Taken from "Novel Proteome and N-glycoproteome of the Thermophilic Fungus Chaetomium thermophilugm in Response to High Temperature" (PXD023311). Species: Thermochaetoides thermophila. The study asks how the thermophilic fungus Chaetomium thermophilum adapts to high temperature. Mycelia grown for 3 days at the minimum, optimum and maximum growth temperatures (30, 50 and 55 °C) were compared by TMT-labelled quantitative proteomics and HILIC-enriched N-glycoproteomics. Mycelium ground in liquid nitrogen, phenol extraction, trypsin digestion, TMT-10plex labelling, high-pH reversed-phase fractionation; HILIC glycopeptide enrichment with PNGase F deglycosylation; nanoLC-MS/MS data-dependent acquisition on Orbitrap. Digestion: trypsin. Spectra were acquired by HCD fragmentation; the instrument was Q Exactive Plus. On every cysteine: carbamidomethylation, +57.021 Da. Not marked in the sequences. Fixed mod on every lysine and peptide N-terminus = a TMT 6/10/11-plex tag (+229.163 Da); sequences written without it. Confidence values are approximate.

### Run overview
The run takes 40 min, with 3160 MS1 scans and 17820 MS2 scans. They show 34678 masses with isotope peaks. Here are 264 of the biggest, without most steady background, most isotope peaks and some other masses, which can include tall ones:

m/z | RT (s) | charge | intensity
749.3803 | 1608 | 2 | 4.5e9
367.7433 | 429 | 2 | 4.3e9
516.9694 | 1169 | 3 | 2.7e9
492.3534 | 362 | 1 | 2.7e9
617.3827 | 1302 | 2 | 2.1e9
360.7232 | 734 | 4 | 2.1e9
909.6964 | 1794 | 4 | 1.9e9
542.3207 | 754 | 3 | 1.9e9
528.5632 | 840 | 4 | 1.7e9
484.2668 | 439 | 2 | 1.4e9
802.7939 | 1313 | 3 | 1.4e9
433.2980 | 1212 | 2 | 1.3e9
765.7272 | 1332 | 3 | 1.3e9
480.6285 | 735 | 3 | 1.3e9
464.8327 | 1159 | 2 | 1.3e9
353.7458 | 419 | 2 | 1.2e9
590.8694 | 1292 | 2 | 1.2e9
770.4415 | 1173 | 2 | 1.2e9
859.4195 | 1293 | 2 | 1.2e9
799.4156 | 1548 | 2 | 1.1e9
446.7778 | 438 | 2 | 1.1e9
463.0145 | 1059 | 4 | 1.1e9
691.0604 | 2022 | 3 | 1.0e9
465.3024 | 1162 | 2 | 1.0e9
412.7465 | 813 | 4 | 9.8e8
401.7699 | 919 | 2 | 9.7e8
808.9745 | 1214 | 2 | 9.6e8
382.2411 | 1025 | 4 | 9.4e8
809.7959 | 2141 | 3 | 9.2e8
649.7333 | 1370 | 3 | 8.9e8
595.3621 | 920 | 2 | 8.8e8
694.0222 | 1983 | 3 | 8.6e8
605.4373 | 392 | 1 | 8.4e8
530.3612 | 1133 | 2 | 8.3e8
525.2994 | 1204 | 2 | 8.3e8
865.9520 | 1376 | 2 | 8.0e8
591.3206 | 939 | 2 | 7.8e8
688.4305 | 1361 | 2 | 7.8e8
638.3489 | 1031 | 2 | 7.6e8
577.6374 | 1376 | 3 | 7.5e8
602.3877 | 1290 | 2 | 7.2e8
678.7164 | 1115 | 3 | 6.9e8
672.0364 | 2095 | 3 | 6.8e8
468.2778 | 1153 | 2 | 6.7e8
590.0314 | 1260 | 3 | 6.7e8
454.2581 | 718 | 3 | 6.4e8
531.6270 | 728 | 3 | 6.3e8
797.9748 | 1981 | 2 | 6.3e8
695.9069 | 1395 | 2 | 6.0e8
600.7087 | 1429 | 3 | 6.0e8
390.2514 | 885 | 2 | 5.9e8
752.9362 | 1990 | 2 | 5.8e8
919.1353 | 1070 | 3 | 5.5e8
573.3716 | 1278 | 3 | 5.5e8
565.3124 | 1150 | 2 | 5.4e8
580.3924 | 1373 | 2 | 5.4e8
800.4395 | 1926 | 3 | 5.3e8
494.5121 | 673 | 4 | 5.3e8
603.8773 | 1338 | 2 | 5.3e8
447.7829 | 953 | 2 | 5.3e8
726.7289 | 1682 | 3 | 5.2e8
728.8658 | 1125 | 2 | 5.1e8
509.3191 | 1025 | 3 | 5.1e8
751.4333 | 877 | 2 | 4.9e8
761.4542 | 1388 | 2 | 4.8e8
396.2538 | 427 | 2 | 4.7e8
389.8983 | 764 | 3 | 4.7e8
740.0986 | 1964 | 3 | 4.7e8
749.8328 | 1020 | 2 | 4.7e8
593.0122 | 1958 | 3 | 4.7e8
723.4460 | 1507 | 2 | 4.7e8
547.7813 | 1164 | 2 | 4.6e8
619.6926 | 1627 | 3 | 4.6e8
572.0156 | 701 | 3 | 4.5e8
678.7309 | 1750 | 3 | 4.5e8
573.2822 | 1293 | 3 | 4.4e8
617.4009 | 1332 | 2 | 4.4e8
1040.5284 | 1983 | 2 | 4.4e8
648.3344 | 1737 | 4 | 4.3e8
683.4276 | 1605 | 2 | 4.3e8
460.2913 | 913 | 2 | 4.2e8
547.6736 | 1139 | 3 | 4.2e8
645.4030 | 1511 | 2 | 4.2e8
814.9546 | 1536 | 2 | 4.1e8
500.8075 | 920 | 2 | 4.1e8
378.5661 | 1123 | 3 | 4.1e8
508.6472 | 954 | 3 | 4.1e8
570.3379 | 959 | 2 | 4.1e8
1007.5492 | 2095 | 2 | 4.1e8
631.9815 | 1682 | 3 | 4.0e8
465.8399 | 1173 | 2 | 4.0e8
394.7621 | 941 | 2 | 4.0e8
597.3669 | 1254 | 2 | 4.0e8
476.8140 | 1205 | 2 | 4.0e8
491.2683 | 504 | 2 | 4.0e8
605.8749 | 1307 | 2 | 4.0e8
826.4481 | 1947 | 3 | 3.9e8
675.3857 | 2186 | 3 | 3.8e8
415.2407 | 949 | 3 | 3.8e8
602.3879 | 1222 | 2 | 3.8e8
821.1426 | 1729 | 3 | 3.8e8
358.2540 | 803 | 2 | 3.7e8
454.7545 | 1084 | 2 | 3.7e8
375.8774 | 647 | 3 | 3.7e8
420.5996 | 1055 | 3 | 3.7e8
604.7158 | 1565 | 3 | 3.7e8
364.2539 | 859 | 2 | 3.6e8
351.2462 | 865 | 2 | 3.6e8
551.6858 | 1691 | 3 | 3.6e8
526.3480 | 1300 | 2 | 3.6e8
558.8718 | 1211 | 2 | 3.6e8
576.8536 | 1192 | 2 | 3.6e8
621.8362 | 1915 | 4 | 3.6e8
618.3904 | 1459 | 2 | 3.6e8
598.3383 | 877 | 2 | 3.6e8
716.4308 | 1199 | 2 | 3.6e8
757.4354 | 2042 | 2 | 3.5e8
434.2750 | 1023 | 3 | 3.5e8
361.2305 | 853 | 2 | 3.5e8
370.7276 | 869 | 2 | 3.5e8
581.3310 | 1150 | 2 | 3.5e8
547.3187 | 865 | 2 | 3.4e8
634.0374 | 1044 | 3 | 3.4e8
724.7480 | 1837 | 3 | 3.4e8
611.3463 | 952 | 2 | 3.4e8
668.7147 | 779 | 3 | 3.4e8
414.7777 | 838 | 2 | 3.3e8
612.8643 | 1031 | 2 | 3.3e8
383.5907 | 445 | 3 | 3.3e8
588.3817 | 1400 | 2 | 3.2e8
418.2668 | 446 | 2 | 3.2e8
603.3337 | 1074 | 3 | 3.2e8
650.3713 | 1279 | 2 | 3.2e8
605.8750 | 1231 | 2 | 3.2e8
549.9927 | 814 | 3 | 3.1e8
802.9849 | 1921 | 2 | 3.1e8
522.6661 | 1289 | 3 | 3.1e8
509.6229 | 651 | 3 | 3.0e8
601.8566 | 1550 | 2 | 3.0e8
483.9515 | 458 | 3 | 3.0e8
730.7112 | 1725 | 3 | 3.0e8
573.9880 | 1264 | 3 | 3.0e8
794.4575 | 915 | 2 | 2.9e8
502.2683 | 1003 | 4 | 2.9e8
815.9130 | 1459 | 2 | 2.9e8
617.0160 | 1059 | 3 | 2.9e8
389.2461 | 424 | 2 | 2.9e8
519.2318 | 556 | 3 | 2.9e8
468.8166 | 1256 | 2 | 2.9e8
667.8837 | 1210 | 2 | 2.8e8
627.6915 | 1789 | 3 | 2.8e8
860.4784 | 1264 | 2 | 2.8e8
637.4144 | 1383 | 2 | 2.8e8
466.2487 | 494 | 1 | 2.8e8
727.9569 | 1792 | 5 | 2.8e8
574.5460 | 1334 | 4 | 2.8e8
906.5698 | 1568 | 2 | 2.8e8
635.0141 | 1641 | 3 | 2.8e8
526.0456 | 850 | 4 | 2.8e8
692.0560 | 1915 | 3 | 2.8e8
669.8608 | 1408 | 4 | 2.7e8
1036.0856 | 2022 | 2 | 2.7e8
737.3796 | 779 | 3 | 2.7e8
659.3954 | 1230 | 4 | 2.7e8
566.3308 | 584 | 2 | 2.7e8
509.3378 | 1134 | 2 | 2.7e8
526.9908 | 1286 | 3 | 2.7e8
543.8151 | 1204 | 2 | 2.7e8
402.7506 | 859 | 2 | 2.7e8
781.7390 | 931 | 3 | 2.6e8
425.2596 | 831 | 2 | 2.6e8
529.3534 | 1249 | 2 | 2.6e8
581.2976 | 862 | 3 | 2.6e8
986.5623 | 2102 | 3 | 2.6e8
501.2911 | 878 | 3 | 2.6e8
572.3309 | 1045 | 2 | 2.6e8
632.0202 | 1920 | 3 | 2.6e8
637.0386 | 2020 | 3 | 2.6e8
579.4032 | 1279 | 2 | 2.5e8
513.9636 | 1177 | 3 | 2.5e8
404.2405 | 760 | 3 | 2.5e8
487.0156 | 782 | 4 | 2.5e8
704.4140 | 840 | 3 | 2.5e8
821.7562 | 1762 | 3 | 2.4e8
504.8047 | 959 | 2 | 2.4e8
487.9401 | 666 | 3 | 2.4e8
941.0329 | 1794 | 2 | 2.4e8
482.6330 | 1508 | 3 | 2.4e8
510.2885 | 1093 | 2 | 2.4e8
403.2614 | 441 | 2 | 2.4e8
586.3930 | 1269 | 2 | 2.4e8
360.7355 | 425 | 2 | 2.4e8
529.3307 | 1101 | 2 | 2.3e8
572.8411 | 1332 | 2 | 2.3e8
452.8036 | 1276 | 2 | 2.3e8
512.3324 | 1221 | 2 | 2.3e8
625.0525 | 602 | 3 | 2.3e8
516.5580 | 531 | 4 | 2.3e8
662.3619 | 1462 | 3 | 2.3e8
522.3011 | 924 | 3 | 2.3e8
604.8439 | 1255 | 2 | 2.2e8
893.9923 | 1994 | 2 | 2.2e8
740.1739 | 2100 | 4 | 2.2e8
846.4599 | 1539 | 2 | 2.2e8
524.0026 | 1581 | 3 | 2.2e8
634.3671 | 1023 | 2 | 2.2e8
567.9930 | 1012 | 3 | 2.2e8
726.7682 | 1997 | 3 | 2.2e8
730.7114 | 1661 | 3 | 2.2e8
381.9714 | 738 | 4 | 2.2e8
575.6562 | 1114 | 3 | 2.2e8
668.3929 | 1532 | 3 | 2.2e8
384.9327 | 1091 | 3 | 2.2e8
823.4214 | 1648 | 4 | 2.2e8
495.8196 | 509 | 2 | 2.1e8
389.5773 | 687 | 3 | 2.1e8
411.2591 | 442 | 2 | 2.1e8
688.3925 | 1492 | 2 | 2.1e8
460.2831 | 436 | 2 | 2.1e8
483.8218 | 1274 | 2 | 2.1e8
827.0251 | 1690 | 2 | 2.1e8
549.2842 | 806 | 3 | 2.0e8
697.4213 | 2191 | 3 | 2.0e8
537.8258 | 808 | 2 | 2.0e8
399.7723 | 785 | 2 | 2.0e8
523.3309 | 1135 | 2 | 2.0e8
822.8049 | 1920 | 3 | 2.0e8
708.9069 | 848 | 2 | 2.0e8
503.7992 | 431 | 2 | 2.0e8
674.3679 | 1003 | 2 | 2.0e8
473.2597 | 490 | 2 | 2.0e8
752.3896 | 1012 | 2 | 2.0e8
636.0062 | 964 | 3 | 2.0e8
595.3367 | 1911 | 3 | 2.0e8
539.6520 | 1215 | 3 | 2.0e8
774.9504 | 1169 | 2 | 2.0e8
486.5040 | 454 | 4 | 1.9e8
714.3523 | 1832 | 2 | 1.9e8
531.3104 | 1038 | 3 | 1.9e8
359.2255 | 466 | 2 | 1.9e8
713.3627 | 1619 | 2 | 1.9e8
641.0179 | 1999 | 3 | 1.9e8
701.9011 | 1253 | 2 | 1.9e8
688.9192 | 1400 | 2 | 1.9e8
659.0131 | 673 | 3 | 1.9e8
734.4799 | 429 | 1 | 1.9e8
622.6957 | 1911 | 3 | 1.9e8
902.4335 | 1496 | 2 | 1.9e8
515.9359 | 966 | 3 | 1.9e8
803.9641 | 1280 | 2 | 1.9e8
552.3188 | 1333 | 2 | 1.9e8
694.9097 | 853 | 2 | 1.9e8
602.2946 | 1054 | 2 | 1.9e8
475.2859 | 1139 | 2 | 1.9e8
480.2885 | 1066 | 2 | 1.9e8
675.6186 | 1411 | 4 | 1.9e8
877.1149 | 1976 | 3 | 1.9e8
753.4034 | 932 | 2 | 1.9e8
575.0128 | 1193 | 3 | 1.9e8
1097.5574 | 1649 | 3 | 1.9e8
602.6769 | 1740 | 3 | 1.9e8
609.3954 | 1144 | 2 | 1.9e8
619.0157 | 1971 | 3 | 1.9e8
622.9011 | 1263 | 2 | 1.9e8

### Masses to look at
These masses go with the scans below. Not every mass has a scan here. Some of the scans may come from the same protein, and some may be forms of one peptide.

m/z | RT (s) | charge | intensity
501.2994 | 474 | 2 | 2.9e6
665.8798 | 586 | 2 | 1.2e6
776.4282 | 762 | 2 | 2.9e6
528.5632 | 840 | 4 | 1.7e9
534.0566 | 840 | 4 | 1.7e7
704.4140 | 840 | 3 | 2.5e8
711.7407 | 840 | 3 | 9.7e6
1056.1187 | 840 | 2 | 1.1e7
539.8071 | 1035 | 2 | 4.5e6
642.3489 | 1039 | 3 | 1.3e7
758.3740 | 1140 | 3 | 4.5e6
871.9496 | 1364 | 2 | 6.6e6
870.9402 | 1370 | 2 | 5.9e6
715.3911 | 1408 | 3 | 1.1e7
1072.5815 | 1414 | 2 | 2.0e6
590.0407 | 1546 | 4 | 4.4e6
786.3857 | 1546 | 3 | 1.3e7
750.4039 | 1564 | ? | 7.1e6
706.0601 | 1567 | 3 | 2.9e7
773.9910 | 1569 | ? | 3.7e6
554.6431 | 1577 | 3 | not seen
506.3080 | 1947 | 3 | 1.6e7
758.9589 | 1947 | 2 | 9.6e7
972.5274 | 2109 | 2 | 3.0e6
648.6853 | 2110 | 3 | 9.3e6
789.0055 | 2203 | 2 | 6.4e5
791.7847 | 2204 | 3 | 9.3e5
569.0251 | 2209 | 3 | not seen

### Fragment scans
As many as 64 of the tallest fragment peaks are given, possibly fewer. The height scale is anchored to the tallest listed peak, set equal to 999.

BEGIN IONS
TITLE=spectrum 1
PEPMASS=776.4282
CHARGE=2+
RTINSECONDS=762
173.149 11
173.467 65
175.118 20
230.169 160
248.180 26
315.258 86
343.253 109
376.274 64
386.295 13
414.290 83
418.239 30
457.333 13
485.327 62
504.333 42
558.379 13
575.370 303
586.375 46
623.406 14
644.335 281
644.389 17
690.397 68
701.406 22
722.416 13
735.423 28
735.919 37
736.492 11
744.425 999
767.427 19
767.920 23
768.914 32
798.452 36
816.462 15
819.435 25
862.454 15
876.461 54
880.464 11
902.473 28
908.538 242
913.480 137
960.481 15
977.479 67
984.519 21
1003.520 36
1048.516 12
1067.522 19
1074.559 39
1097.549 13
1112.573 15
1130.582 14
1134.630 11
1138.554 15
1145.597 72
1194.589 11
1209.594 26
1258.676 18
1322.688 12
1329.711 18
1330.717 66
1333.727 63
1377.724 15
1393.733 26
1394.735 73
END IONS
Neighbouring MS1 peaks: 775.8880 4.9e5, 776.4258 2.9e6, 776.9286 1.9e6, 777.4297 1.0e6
Labelled peaks:
376.274 y1
504.333 y2
575.370 y3
690.397 y4
819.435 y5
1067.522 y7
1138.554 y8
1209.594 y9
343.253 b1
414.290 b2
485.327 b3
586.375 b4
862.454 b6
977.479 b7
1048.516 b8
902.473 y6-CH4SO
1003.520 y7-CH4SO
1074.559 y8-CH4SO
1145.597 y9-CH4SO
798.452 b6-CH4SO
913.480 b7-CH4SO
984.519 b8-CH4SO
1112.573 b9-CH4SO
315.258 a1
386.295 a2
457.333 a3
558.379 a4
744.425 parent-CH4SO++
230.169 tag ion
Rank 1: IAATM[+15.9949]EN[+0.9840]AQK
Probability: 99%
Protein: Maltose/maltodextrin-binding periplasmic protein (malE, P0AEX9, Escherichia coli)

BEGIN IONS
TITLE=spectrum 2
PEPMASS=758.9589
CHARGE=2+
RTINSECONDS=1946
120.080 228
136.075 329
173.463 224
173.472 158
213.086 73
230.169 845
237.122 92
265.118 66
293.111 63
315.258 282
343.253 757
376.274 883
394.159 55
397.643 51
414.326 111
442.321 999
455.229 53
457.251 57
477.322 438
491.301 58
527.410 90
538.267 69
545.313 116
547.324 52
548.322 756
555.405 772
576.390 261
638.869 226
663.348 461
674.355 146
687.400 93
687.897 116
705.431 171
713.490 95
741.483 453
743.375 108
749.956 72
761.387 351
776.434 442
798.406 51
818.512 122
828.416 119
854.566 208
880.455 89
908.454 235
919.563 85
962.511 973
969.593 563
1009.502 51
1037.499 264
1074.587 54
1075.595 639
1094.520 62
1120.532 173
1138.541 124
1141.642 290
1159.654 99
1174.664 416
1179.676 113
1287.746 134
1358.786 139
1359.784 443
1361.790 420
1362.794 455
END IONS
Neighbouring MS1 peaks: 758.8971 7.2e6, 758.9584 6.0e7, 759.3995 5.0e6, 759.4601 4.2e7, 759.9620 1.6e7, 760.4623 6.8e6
Labelled peaks:
376.274 y1
491.301 y2
548.322 y3
663.348 y4
776.434 y5
962.511 y6
1075.595 y7
1174.664 y8
343.253 b1
442.321 b2
555.405 b3
741.483 b4
854.566 b5
969.593 b6
1141.642 b8
315.258 a1
414.326 a2
527.410 a3
713.490 a4
749.956 parent-H2O++
230.169 tag ion
Rank 1: LVIWIN[+0.9840]GDK
Probability: 99%
Protein: Maltose/maltodextrin-binding periplasmic protein (malE, P0AEX9, Escherichia coli)

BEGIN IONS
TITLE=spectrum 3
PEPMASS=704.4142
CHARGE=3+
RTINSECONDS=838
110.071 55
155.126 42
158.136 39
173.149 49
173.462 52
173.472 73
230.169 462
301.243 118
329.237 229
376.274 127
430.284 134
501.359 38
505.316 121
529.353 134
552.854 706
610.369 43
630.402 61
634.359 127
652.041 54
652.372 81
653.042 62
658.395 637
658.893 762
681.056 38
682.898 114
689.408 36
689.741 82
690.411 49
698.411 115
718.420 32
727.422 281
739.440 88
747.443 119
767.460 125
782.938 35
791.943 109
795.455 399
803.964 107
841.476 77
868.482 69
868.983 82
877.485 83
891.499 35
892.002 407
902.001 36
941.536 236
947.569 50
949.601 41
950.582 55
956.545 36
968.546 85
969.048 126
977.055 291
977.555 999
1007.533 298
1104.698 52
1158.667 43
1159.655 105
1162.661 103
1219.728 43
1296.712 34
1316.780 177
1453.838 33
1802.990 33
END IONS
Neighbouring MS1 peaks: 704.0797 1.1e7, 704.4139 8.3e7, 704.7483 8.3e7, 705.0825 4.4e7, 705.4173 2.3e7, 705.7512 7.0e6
Labelled peaks:
376.274 y1
505.316 y2
634.359 y3
747.443 y4
1104.698 y5
552.854 y5++
1219.728 y6
610.369 y6++
1316.780 y7
658.893 y7++
1453.838 y8
727.422 y8++
791.943 y9++
841.476 y10++
892.002 y11++
329.237 b1
430.284 b2
529.353 b3
658.395 b4
795.455 b5
1007.533 b7
682.898 b8++
739.440 b9++
803.964 b10++
868.482 b11++
718.420 y8-H2O++
782.938 y9-H2O++
301.243 a1
501.359 a3
630.402 a4
767.460 a5
698.411 parent-H2O+++
110.071 imm(H)
230.169 tag ion
868.983 b11++ 13C
Rank 1: VTVEHPDKLEEK
Probability: 99%
Protein: Maltose/maltodextrin-binding periplasmic protein (malE, P0AEX9, Escherichia coli)

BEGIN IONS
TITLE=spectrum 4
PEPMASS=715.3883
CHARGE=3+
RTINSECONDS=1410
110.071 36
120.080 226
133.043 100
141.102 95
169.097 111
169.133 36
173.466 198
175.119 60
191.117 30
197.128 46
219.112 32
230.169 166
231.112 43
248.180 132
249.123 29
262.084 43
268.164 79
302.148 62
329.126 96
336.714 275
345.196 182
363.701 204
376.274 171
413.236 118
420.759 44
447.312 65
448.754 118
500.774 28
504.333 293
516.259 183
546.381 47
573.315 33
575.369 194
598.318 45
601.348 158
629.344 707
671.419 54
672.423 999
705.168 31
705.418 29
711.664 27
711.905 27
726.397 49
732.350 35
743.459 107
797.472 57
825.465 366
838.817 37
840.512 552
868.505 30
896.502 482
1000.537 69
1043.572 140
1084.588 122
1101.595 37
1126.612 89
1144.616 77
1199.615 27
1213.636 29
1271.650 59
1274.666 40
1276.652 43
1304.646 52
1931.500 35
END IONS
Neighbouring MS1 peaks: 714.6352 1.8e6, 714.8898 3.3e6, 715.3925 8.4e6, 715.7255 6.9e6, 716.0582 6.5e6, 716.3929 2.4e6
Labelled peaks:
376.274 y1
447.312 y2
504.333 y3
575.369 y4
672.423 y5
336.714 y5++
743.459 y6
840.512 y7
420.759 y7++
1000.537 y8
500.774 y8++
1101.595 y9
345.196 b1
516.259 b3
629.344 b4
726.397 b5
825.465 b6
896.502 b7
1043.572 b8
1144.616 b9
1304.646 b10
1126.612 b9-H2O
601.348 a4
797.472 a6
868.505 a7
1276.652 a10
141.102 int PA-CO
169.097 int PA
169.133 int PV-CO
191.117 int AF-CO
197.128 int PV
219.112 int AF
231.112 int FT-H2O
249.123 int FT
262.084 int TC
268.164 int PVA
329.126 int CPA
120.080 imm(F)
133.043 imm(C(cam))
230.169 tag ion
Rank 1: DGNIPVAFTCPAPAGAK
Probability: 99%
Protein: lytic cellulose monooxygenase (C4-dehydrogenating) (CTHT_0031380, G0S4L0, Chaetomium thermophilum)

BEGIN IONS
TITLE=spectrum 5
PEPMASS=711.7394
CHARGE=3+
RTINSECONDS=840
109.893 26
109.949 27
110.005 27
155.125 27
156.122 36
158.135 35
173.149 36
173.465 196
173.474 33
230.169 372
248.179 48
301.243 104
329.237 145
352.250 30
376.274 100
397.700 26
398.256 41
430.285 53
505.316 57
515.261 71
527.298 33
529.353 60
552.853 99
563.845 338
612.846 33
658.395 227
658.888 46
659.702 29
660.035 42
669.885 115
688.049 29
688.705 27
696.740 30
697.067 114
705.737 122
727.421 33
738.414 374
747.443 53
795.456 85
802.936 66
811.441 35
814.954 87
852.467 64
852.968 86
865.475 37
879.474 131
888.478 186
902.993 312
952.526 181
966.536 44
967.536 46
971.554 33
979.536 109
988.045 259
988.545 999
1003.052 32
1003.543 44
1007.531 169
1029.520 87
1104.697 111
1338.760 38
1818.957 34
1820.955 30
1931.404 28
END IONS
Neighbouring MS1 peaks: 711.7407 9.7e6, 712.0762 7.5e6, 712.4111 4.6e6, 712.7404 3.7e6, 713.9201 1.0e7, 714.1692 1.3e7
Against scan 3, the neutral mass is about 21.98 Da heavier. The peaks in common include scan 3's b3, b4, b5, y1, y2, y4, y5 and y5++. Shifted by that mass, divided by the ion's charge: that scan's b7 to 1029.520, b10++ to 814.954, b11++ to 879.474, y7 to 1338.760, y7++ to 669.885.
Labelled peaks:
376.274 y1
505.316 y2
747.443 y4
1104.697 y5
552.853 y5++
1338.760 y7
669.885 y7++
738.414 y8++
802.936 y9++
852.467 y10++
902.993 y11++
329.237 b1
430.285 b2
529.353 b3
658.395 b4
795.456 b5
1029.520 b7
515.261 b7++
814.954 b10++
879.474 b11++
612.846 y6-NH3++
301.243 a1
705.737 parent-H2O+++
230.169 tag ion
852.968 y10++ 13C
Rank 1: VTVEHPDKLEEK with a sodium ion in place of a proton (+21.982 Da) (unlocalised)
Probability: 90%
Protein: Maltose/maltodextrin-binding periplasmic protein (malE, P0AEX9, Escherichia coli)

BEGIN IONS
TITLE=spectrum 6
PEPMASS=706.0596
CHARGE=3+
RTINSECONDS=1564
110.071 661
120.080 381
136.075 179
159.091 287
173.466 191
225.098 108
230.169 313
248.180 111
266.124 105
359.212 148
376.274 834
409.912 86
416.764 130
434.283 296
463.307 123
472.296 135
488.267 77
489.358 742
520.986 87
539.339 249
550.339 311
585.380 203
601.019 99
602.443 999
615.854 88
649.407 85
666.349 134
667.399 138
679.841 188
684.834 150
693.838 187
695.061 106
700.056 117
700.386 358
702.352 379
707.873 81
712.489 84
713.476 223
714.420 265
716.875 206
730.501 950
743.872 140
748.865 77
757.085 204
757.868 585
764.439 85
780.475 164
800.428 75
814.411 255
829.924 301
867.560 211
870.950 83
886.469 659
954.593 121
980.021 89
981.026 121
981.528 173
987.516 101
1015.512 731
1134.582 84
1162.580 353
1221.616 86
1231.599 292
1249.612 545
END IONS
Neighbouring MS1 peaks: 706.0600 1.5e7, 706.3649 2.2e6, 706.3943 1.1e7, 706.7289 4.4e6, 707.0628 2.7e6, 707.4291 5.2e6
Labelled peaks:
376.274 y1
489.358 y2
602.443 y3
730.501 y4
867.560 y5
434.283 y5++
954.593 y6
615.854 y8++
359.212 b1
472.296 b2
585.380 b3
714.420 b4
886.469 b6
1015.512 b7
1162.580 b8
1249.612 b9
693.838 b10++
757.868 b11++
814.411 b12++
870.950 b13++
712.489 y4-H2O
713.476 y4-NH3
1231.599 b9-H2O
684.834 b10-H2O++
748.865 b11-H2O++
987.516 a7
1134.582 a8
1221.616 a9
700.056 parent-H2O+++
700.386 parent-NH3+++
225.098 int SH
266.124 int HQ
110.071 imm(H)
120.080 imm(F)
230.169 tag ion
Rank 1: EILEGDEFSHQLLK
Probability: 99%
Protein: asparaginase (CTHT_0061320, G0SFA1, Chaetomium thermophilum)

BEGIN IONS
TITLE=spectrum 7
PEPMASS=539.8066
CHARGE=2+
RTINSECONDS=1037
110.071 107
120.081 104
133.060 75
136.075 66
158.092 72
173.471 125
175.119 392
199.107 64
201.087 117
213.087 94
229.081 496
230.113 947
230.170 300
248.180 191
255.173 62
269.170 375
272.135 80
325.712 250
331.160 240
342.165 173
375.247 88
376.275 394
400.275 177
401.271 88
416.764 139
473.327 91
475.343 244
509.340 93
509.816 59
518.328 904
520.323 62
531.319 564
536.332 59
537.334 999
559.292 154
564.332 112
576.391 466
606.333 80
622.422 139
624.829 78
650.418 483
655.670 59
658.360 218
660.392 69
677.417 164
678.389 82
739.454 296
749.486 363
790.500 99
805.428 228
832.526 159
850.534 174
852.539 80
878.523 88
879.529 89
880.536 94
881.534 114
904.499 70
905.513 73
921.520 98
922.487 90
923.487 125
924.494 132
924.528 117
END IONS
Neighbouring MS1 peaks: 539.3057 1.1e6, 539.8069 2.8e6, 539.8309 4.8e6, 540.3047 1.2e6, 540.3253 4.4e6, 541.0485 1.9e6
Labelled peaks:
175.119 y1
520.323 y4
559.292 b3
658.360 b4
805.428 b5
904.499 b6
158.092 y1-NH3
120.081 imm(F)
230.170 tag ion
Rank 1: AEEVFVR
Probability: 90%
Protein: Uncharacterized protein (CTHT_0043480, G0S8U7, Chaetomium thermophilum)

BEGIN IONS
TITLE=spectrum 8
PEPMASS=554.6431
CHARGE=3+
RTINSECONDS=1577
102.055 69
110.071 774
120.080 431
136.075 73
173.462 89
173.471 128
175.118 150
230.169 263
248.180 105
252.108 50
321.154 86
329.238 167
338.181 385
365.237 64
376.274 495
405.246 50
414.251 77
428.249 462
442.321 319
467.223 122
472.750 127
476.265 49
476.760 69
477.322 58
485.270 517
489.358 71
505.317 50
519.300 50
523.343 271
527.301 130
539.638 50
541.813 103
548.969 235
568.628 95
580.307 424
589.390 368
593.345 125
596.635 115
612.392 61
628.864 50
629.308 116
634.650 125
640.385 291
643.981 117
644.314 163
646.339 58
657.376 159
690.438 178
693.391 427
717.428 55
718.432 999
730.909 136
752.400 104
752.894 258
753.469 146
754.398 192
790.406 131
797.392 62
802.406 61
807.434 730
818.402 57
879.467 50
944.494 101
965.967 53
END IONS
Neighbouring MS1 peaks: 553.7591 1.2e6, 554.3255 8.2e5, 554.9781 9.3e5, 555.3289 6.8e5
Labelled peaks:
175.118 y1
338.181 y2
467.223 y3
580.307 y4
693.391 y5
807.434 y6
944.494 y7
472.750 y7++
329.238 b1
442.321 b2
589.390 b3
718.432 b4
428.249 b5++
485.270 b6++
541.813 b7++
321.154 y2-NH3
790.406 y6-NH3
476.265 b6-H2O++
476.760 b6-NH3++
690.438 a4
548.969 parent-NH3+++
252.108 int HN
102.055 imm(E)
110.071 imm(H)
120.080 imm(F)
136.075 imm(Y)
230.169 tag ion
Rank 1: VIFEHNLLEYR
Probability: 99%
Protein: Transcriptional adapter 2 (CTHT_0036230, G0S7B2, Chaetomium thermophilum)

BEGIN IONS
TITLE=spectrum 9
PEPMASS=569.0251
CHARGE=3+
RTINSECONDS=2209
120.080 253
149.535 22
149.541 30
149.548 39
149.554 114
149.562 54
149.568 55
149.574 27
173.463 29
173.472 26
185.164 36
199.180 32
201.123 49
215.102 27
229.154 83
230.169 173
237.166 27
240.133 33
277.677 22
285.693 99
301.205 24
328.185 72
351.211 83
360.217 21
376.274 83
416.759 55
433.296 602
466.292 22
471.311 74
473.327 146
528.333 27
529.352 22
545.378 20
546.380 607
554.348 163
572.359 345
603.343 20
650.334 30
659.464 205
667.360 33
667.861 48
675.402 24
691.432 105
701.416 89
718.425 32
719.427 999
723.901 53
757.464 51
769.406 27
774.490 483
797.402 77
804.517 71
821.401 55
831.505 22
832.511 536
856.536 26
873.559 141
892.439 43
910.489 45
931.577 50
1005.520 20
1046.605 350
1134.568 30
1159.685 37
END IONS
Labelled peaks: none
Rank 1: no peptide assigned

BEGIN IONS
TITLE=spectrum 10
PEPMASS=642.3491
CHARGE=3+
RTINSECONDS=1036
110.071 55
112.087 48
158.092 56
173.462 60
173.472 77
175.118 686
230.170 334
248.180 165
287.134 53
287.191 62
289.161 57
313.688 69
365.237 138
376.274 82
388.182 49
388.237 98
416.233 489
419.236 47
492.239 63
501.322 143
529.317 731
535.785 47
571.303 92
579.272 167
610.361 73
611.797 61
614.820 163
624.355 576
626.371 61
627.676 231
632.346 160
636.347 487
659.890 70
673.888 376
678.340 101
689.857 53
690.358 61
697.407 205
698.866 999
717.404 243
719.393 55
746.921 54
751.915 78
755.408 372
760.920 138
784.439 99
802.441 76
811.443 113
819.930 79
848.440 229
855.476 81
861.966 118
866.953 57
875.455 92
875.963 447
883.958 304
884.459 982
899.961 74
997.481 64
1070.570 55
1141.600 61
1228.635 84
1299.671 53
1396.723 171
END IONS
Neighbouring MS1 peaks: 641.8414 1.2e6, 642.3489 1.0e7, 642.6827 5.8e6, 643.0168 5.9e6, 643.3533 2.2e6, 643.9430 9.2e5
Labelled peaks: none
Rank 1: no reliable match

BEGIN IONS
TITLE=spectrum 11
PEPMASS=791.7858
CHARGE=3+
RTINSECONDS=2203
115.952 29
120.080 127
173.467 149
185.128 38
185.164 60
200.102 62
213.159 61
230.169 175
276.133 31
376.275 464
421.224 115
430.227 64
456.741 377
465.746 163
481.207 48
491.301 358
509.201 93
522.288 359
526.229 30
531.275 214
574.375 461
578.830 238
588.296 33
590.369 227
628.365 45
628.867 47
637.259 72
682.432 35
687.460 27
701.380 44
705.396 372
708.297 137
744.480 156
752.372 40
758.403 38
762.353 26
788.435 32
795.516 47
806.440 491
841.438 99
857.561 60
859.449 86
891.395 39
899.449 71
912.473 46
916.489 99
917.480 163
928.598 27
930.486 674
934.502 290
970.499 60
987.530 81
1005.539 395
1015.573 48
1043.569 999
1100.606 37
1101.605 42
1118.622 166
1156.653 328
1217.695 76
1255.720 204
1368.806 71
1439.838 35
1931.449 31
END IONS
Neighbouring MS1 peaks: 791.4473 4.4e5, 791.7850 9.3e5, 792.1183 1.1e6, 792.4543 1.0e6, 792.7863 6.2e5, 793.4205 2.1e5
Labelled peaks:
376.275 y1
491.301 y2
590.369 y3
705.396 y4
806.440 y5
934.502 y6
1005.539 y7
1118.622 y8
1217.695 y9
531.275 b2
588.296 b3
701.380 b4
758.403 b5
859.449 b6
930.486 b7
1043.569 b8
1156.653 b9
1255.720 b10
1368.806 b11
1439.838 b12
788.435 y5-H2O
916.489 y6-H2O
917.480 y6-NH3
987.530 y7-H2O
1100.606 y8-H2O
1101.605 y8-NH3
841.438 b6-H2O
912.473 b7-H2O
1015.573 a8
185.128 int AL
185.164 int IV-CO
200.102 int AQ
213.159 int IV
230.169 tag ion
Rank 1: WN[+0.9840]GLGTALIVLAQTDVDK
Probability: 98%
Protein: Eukaryotic translation initiation factor 2A (CTHT_0017410, G0S2J1, Chaetomium thermophilum)

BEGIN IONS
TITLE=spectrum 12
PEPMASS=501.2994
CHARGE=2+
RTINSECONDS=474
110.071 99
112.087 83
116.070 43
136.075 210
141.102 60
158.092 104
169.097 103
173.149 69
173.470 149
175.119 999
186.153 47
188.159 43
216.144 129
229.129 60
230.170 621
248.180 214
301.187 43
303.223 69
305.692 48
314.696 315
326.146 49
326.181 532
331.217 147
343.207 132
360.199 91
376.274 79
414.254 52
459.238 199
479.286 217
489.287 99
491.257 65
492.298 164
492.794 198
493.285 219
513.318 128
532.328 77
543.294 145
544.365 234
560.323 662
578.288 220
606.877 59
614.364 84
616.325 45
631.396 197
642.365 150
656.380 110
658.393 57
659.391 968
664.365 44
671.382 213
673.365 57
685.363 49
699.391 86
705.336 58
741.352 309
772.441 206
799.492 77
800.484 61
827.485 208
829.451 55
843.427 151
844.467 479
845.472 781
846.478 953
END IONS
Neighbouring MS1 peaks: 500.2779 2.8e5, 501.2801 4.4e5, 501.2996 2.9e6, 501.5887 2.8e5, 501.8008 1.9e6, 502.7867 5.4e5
Labelled peaks: none
Rank 1: no peptide assigned

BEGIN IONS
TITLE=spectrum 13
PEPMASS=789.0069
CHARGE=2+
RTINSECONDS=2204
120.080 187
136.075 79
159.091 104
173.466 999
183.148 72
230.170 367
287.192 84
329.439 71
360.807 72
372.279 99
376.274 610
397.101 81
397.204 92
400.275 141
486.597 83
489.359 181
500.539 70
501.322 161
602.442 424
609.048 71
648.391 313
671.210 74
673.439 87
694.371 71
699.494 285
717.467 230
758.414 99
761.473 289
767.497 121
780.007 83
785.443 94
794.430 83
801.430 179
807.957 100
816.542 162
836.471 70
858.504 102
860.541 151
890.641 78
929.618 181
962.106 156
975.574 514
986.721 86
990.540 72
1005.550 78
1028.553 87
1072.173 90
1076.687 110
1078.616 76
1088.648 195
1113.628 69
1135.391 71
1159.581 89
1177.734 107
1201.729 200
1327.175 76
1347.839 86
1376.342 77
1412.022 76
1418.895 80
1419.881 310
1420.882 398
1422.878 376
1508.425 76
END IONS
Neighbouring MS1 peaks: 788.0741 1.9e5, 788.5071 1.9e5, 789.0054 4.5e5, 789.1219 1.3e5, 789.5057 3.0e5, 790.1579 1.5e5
Labelled peaks:
376.274 y1
489.359 y2
602.442 y3
717.467 y4
816.542 y5
929.618 y6
1076.687 y7
1177.734 y8
287.192 b1
400.275 b2
501.322 b3
648.391 b4
761.473 b5
860.541 b6
975.574 b7
1088.648 b8
1201.729 b9
372.279 a2
780.007 parent-H2O++
120.080 imm(F)
230.170 tag ion
Rank 1: GLTFLVDLIK
Probability: 99%
Protein: Maltose/maltodextrin-binding periplasmic protein (malE, P0AEX9, Escherichia coli)

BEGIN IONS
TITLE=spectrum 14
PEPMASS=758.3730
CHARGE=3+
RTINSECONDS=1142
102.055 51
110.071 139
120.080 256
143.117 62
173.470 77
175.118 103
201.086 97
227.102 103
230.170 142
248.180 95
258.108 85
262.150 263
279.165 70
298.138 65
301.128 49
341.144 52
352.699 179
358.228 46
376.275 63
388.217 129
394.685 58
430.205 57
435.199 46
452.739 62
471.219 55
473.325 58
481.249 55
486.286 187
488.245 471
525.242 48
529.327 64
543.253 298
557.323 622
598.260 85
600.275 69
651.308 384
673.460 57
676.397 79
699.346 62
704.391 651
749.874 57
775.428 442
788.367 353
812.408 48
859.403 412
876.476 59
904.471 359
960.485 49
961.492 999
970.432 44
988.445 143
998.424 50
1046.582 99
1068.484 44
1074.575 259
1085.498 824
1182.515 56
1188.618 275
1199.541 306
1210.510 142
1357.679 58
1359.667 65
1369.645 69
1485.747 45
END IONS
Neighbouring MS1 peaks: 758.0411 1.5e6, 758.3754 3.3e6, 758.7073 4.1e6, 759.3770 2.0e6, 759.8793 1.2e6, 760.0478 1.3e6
Labelled peaks:
175.118 y1
262.150 y2
488.245 y4
651.308 y5
788.367 y6
394.685 y6++
859.403 y7
430.205 y7++
988.445 y8
1085.498 y9
543.253 y9++
1199.541 y10
600.275 y10++
1369.645 y12
358.228 b2
486.286 b3
557.323 b4
704.391 b5
775.428 b6
904.471 b7
961.492 b8
1074.575 b9
1188.618 b10
1485.747 b13
471.219 y4-NH3
970.432 y8-H2O
1182.515 y10-NH3
529.327 a4
676.397 a5
876.476 a7
1046.582 a9
201.086 int AE
227.102 int PE
258.108 int AEG
298.138 int PEA
301.128 int HY
341.144 int NPE
435.199 int PEAH
598.260 int PEAHY
102.055 imm(E)
110.071 imm(H)
120.080 imm(F)
230.170 tag ion
Rank 1: GAQAFAEGINPEAHYPESR
Probability: 99%
Protein: asparaginase (CTHT_0061320, G0SFA1, Chaetomium thermophilum)

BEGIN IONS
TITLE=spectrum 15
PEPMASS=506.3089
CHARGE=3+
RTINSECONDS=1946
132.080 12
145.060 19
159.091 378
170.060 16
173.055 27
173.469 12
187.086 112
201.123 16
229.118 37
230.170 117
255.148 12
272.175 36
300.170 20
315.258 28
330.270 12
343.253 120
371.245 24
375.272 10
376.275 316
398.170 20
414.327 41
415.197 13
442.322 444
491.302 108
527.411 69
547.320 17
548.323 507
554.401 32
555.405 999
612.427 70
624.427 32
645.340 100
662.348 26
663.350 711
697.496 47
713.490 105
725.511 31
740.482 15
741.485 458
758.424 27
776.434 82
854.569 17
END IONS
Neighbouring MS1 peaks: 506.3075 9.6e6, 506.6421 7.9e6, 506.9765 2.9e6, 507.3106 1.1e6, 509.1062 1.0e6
Same neutral mass as scan 2, in a different charge state and at about the same time. Shared peaks include scan 2's b3, b4, b5, y1, y2, y3, y4 and y5.
Labelled peaks:
376.275 y1
491.302 y2
548.323 y3
663.350 y4
776.434 y5
343.253 b1
442.322 b2
555.405 b3
741.485 b4
854.569 b5
645.340 y4-H2O
758.424 y5-H2O
315.258 a1
414.327 a2
527.411 a3
713.490 a4
145.060 int N[+0.9840]G-CO
173.055 int N[+0.9840]G
201.123 int IN[+0.9840]-CO
229.118 int IN[+0.9840]
272.175 int IW-CO
300.170 int IW
415.197 int WIN[+0.9840]
159.091 imm(W)
230.170 tag ion
Rank 1: LVIWIN[+0.9840]GDK
Probability: 99%
Protein: Maltose/maltodextrin-binding periplasmic protein (malE, P0AEX9, Escherichia coli)

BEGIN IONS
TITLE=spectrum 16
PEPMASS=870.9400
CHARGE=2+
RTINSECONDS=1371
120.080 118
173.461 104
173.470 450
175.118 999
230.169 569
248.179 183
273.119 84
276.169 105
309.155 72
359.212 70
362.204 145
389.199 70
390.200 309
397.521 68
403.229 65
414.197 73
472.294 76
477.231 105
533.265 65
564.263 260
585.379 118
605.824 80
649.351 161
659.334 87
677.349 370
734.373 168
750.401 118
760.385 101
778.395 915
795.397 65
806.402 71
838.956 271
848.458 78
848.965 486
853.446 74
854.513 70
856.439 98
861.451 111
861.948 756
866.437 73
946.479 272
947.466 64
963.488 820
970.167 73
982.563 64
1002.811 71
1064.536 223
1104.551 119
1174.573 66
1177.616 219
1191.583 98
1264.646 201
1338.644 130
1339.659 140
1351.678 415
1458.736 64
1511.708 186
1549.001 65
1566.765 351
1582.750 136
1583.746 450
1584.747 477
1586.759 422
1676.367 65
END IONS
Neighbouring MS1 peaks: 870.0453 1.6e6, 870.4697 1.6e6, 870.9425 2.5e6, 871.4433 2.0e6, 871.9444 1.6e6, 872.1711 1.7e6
Labelled peaks:
175.118 y1
403.229 y3
795.397 y7
866.437 y8
963.488 y9
1064.536 y10
1177.616 y11
1264.646 y12
1351.678 y13
390.200 b1
477.231 b2
564.263 b3
677.349 b4
778.395 b5
946.479 b7
1104.551 b9
1191.583 b10
1338.644 b11
1566.765 b13
273.119 y2-NH3
533.265 y4-NH3
389.199 y7-H2O++
659.334 b4-H2O
760.385 b5-H2O
362.204 a1
649.351 a4
750.401 a5
414.197 int PASAS
120.080 imm(F)
230.169 tag ion
Rank 1: CSSLTPASASFLDR
Probability: 99%
Protein: Ubiquinone biosynthesis monooxygenase-like protein (CTHT_0057100, G0SCG2, Chaetomium thermophilum)

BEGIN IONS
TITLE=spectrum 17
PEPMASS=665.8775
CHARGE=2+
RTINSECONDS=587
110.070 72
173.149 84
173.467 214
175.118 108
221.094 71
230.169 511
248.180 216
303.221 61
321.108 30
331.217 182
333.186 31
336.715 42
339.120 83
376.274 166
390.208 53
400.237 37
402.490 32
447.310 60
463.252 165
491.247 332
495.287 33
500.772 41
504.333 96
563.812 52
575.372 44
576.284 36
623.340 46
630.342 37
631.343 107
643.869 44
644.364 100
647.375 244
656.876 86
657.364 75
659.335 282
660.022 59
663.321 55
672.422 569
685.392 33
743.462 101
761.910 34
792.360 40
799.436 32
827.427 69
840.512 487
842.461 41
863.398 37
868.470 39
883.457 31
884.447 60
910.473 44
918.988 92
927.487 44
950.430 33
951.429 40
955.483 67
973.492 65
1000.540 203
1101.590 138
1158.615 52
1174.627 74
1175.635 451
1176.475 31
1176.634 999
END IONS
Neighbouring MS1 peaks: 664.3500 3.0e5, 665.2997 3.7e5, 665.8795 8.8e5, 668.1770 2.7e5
Against scan 4, the neutral mass is about 813.40 Da lighter. Shared peaks include scan 4's y3, y4, y5, y5++, y6, y7, y8 and y8++. Moved by the same mass: that scan's b9 to 331.217 (b1 here), b10 to 491.247 (b2 here).
Labelled peaks:
376.274 y1
447.310 y2
504.333 y3
575.372 y4
672.422 y5
336.715 y5++
743.462 y6
840.512 y7
1000.540 y8
500.772 y8++
331.217 b1
491.247 b2
659.335 b4
827.427 b6
884.447 b7
955.483 b8
303.221 a1
463.252 a2
631.343 a4
799.436 a6
927.487 a8
656.876 parent-H2O++
657.364 parent-NH3++
230.169 tag ion
Rank 1: TCPAPAGAK
Probability: 99%
Protein: lytic cellulose monooxygenase (C4-dehydrogenating) (CTHT_0031380, G0S4L0, Chaetomium thermophilum)

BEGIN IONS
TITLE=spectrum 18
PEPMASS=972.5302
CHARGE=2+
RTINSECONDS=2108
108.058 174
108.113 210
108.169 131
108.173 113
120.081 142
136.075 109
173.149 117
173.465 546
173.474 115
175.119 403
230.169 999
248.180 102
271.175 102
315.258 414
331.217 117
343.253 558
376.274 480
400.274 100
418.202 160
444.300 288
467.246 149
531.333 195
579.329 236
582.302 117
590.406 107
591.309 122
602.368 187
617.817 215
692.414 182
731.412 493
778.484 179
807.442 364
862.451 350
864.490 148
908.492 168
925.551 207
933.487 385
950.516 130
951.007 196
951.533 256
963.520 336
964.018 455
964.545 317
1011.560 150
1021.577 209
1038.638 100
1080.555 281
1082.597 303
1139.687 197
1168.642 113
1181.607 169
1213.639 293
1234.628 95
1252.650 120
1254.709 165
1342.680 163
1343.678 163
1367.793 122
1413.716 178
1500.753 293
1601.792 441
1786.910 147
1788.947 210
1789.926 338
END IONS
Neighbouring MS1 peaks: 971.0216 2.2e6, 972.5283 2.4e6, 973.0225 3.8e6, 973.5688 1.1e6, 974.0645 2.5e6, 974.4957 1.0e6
Labelled peaks:
175.119 y1
579.329 y5
692.414 y6
864.490 y8
1011.560 y9
1082.597 y10
1213.639 y11
1342.680 y12
1413.716 y13
1500.753 y14
1601.792 y15
343.253 b1
444.300 b2
531.333 b3
602.368 b4
731.412 b5
862.451 b6
933.487 b7
1080.555 b8
1181.607 b9
1252.650 b10
271.175 y2-NH3
1234.628 b10-H2O
315.258 a1
963.520 parent-H2O++
964.018 parent-NH3++
120.081 imm(F)
136.075 imm(Y)
230.169 tag ion
1343.678 y12 13C
Rank 1: LTSAEMAFTALGYAIR
Probability: 90%
Protein: asparaginase (CTHT_0061320, G0SFA1, Chaetomium thermophilum)

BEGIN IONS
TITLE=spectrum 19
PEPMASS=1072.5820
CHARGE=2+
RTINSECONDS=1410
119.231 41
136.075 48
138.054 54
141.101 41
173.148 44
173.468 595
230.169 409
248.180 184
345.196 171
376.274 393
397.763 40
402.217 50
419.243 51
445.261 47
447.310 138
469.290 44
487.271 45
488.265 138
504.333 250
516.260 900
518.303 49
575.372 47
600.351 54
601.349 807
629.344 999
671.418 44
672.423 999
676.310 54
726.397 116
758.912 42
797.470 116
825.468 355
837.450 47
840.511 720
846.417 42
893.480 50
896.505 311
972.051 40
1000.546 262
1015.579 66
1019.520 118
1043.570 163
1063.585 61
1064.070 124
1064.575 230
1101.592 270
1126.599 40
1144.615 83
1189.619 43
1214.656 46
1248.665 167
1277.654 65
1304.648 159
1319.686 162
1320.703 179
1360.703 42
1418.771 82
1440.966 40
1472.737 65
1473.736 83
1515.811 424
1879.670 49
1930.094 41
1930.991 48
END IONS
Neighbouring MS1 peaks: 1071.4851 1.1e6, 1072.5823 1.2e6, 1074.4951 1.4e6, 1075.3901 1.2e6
The same neutral mass as scan 4, at another charge and at about the same time. The peaks in common include that scan's y1, y2, y3, y4, y5, y7, y8 and y9.
Labelled peaks:
376.274 y1
447.310 y2
504.333 y3
575.372 y4
672.423 y5
840.511 y7
1000.546 y8
1101.592 y9
1248.665 y10
1319.686 y11
1418.771 y12
1515.811 y13
345.196 b1
402.217 b2
516.260 b3
629.344 b4
726.397 b5
825.468 b6
896.505 b7
1043.570 b8
1144.615 b9
1304.648 b10
1472.737 b12
1126.599 b9-H2O
488.265 a3
601.349 a4
797.470 a6
1015.579 a8
1063.585 parent-H2O++
1064.070 parent-NH3++
676.310 int PVAFTC
230.169 tag ion
1064.575 parent-NH3++ 13C
1473.736 b12 13C
Rank 1: DGNIPVAFTCPAPAGAK
Probability: 99%
Protein: lytic cellulose monooxygenase (C4-dehydrogenating) (CTHT_0031380, G0S4L0, Chaetomium thermophilum)

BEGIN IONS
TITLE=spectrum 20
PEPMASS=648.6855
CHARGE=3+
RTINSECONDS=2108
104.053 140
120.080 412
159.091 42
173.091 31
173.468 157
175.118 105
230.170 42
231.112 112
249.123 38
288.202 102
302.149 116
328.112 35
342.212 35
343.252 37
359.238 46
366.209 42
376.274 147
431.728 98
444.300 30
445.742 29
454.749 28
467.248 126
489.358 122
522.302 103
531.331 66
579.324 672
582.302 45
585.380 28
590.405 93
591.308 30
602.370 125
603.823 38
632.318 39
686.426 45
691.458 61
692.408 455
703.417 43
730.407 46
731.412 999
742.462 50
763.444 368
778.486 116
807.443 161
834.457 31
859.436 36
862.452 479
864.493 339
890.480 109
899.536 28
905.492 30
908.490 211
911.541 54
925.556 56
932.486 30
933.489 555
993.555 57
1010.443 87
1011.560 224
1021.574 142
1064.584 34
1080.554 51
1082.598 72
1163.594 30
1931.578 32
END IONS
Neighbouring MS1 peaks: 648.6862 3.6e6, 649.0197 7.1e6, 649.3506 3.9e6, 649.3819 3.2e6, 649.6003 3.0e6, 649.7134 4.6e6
Same neutral mass as scan 18, in a different charge state and at about the same time. Recurring here: that scan's b7, b8, y1, y5, y6, y8, y9 and y10.
Labelled peaks:
175.118 y1
288.202 y2
359.238 y3
522.302 y4
579.324 y5
692.408 y6
763.444 y7
864.493 y8
1011.560 y9
1082.598 y10
343.252 b1
444.300 b2
531.331 b3
602.370 b4
731.412 b5
862.452 b6
933.489 b7
1080.554 b8
342.212 y3-NH3
993.555 y9-H2O
1064.584 y10-H2O
1163.594 b9-H2O
703.417 a5
834.457 a6
905.492 a7
173.091 int TA
231.112 int FT-H2O
249.123 int FT
104.053 imm(M)
120.080 imm(F)
230.170 tag ion
Rank 1: LTSAEMAFTALGYAIR
Probability: 99%
Protein: asparaginase (CTHT_0061320, G0SFA1, Chaetomium thermophilum)
Probably co-isolated: LIETPGAVPDDVWLQVLSPCR (4+, m/z 649.35): b3 585.380, y5 632.318, b4 686.426, b7 911.541

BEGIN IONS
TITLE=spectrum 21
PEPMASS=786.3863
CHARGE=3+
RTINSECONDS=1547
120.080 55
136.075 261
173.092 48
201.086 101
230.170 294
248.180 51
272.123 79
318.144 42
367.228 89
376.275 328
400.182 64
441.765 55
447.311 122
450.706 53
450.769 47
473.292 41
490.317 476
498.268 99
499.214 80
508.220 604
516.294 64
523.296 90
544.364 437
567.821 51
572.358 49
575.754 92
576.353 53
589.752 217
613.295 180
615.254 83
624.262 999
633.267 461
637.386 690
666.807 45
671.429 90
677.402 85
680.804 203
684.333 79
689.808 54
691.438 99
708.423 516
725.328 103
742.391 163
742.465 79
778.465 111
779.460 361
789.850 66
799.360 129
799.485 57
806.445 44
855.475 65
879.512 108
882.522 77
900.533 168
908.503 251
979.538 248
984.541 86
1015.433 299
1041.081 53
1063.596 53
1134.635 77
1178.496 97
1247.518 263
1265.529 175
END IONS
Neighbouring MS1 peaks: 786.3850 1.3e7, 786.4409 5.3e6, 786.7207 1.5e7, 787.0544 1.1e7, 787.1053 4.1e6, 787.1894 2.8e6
Labelled peaks:
376.275 y1
490.317 y2
637.386 y3
708.423 y4
779.460 y5
908.503 y6
979.538 y7
367.228 b1
498.268 b2
613.295 b3
684.333 b4
799.360 b5
400.182 b5++
450.706 b6++
1015.433 b7
508.220 b7++
1178.496 b8
589.752 b8++
1265.529 b9
633.267 b9++
689.808 b10++
725.328 b11++
789.850 b12++
473.292 y2-NH3
499.214 b7-H2O++
1247.518 b9-H2O
624.262 b9-H2O++
680.804 b10-H2O++
173.092 int AE-CO
201.086 int AE
272.123 int AEA
120.080 imm(F)
136.075 imm(Y)
230.170 tag ion
Rank 1: HMN[+0.9840]ADTDYSIAEAAFNK
Probability: 99%
Protein: Maltose/maltodextrin-binding periplasmic protein (malE, P0AEX9, Escherichia coli)

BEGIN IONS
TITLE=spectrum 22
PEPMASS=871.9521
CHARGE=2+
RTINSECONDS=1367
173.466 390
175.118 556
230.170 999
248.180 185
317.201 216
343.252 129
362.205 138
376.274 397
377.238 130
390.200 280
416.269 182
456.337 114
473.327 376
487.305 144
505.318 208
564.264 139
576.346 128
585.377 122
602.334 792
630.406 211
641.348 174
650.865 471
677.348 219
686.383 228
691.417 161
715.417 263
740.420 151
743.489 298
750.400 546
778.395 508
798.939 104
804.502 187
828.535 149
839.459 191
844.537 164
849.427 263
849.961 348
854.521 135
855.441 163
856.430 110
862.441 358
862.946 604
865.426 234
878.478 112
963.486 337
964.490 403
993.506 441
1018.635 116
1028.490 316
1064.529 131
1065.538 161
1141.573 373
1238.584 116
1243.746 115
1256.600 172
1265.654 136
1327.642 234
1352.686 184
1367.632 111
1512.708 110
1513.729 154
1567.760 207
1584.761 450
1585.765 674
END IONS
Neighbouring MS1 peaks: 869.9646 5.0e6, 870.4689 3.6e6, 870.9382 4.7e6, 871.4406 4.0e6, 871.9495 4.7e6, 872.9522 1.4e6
Labelled peaks:
175.118 y1
963.486 y9
1064.529 y10
390.200 b1
564.264 b3
677.348 b4
778.395 b5
362.205 a1
750.400 a5
230.170 tag ion
964.490 y9 13C
1065.538 y10 13C
Rank 1: CSSLTPASASFLDR at M+2
Probability: 50%
Other possibilities: another sequence or form (prob. 50%)
Protein: Ubiquinone biosynthesis monooxygenase-like protein (CTHT_0057100, G0SCG2, Chaetomium thermophilum), if the peptide is right

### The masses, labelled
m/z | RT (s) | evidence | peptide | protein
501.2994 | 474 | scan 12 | unassigned | -
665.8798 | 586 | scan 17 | TCPAPAGAK | lytic cellulose monooxygenase (C4-dehydrogenating) (G0S4L0)
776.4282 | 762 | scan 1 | IAATM[+15.9949]EN[+0.9840]AQK | malE
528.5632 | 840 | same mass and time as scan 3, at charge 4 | VTVEHPDKLEEK | malE
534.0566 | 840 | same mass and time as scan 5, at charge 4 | VTVEHPDKLEEK plus a sodium ion in place of a proton (+21.982 Da), site not determined | malE
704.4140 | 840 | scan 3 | VTVEHPDKLEEK | malE
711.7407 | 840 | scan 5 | VTVEHPDKLEEK and a sodium ion in place of a proton (+21.982 Da), position not fixed by the fragments | malE
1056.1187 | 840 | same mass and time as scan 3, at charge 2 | VTVEHPDKLEEK | malE
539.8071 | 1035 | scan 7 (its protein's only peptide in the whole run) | AEEVFVR | Uncharacterized protein (G0S8U7) (rests on one peptide)
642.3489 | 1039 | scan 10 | unassigned | -
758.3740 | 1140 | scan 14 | GAQAFAEGINPEAHYPESR | asparaginase (G0SFA1)
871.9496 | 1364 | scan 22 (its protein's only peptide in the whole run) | CSSLTPASASFLDR at M+2 (uncertain) | Ubiquinone biosynthesis monooxygenase-like protein (G0SCG2), if the peptide is right (rests on one peptide)
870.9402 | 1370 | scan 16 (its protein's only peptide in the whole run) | CSSLTPASASFLDR | Ubiquinone biosynthesis monooxygenase-like protein (G0SCG2) (rests on one peptide)
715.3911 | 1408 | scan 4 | DGNIPVAFTCPAPAGAK | lytic cellulose monooxygenase (C4-dehydrogenating) (G0S4L0)
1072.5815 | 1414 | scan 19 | DGNIPVAFTCPAPAGAK | lytic cellulose monooxygenase (C4-dehydrogenating) (G0S4L0)
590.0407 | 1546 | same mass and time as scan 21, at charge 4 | HMN[+0.9840]ADTDYSIAEAAFNK | malE
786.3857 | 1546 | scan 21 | HMN[+0.9840]ADTDYSIAEAAFNK | malE
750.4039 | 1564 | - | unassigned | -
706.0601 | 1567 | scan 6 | EILEGDEFSHQLLK | asparaginase (G0SFA1)
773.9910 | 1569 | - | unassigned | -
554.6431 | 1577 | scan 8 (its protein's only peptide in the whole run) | VIFEHNLLEYR | Transcriptional adapter 2 (G0S7B2) (rests on one peptide)
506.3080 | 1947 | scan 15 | LVIWIN[+0.9840]GDK | malE
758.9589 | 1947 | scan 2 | LVIWIN[+0.9840]GDK | malE
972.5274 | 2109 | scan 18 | LTSAEMAFTALGYAIR | asparaginase (G0SFA1)
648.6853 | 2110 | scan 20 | LTSAEMAFTALGYAIR | asparaginase (G0SFA1)
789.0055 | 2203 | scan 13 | GLTFLVDLIK | malE
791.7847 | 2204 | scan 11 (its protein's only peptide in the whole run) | WN[+0.9840]GLGTALIVLAQTDVDK | Eukaryotic translation initiation factor 2A (G0S2J1) (rests on one peptide)
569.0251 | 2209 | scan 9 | unassigned | -

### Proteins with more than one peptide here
- Scans 1, 2, 3, 5, 13, 15 and 21: 5 peptides of Maltose/maltodextrin-binding periplasmic protein (malE, P0AEX9, Escherichia coli). These scans cover residues 33-41, 61-72, 217-226, 229-245 and 343-352 of its 396 residues.
- Scans 4, 17 and 19: 2 peptides of lytic cellulose monooxygenase (C4-dehydrogenating) (CTHT_0031380, G0S4L0, Chaetomium thermophilum). These scans cover residues 67-83 of its 465 residues.
- Scans 6, 14, 18 and 20: 3 peptides of asparaginase (CTHT_0061320, G0SFA1, Chaetomium thermophilum). These scans cover residues 2-20, 405-420 and 429-442 of its 593 residues.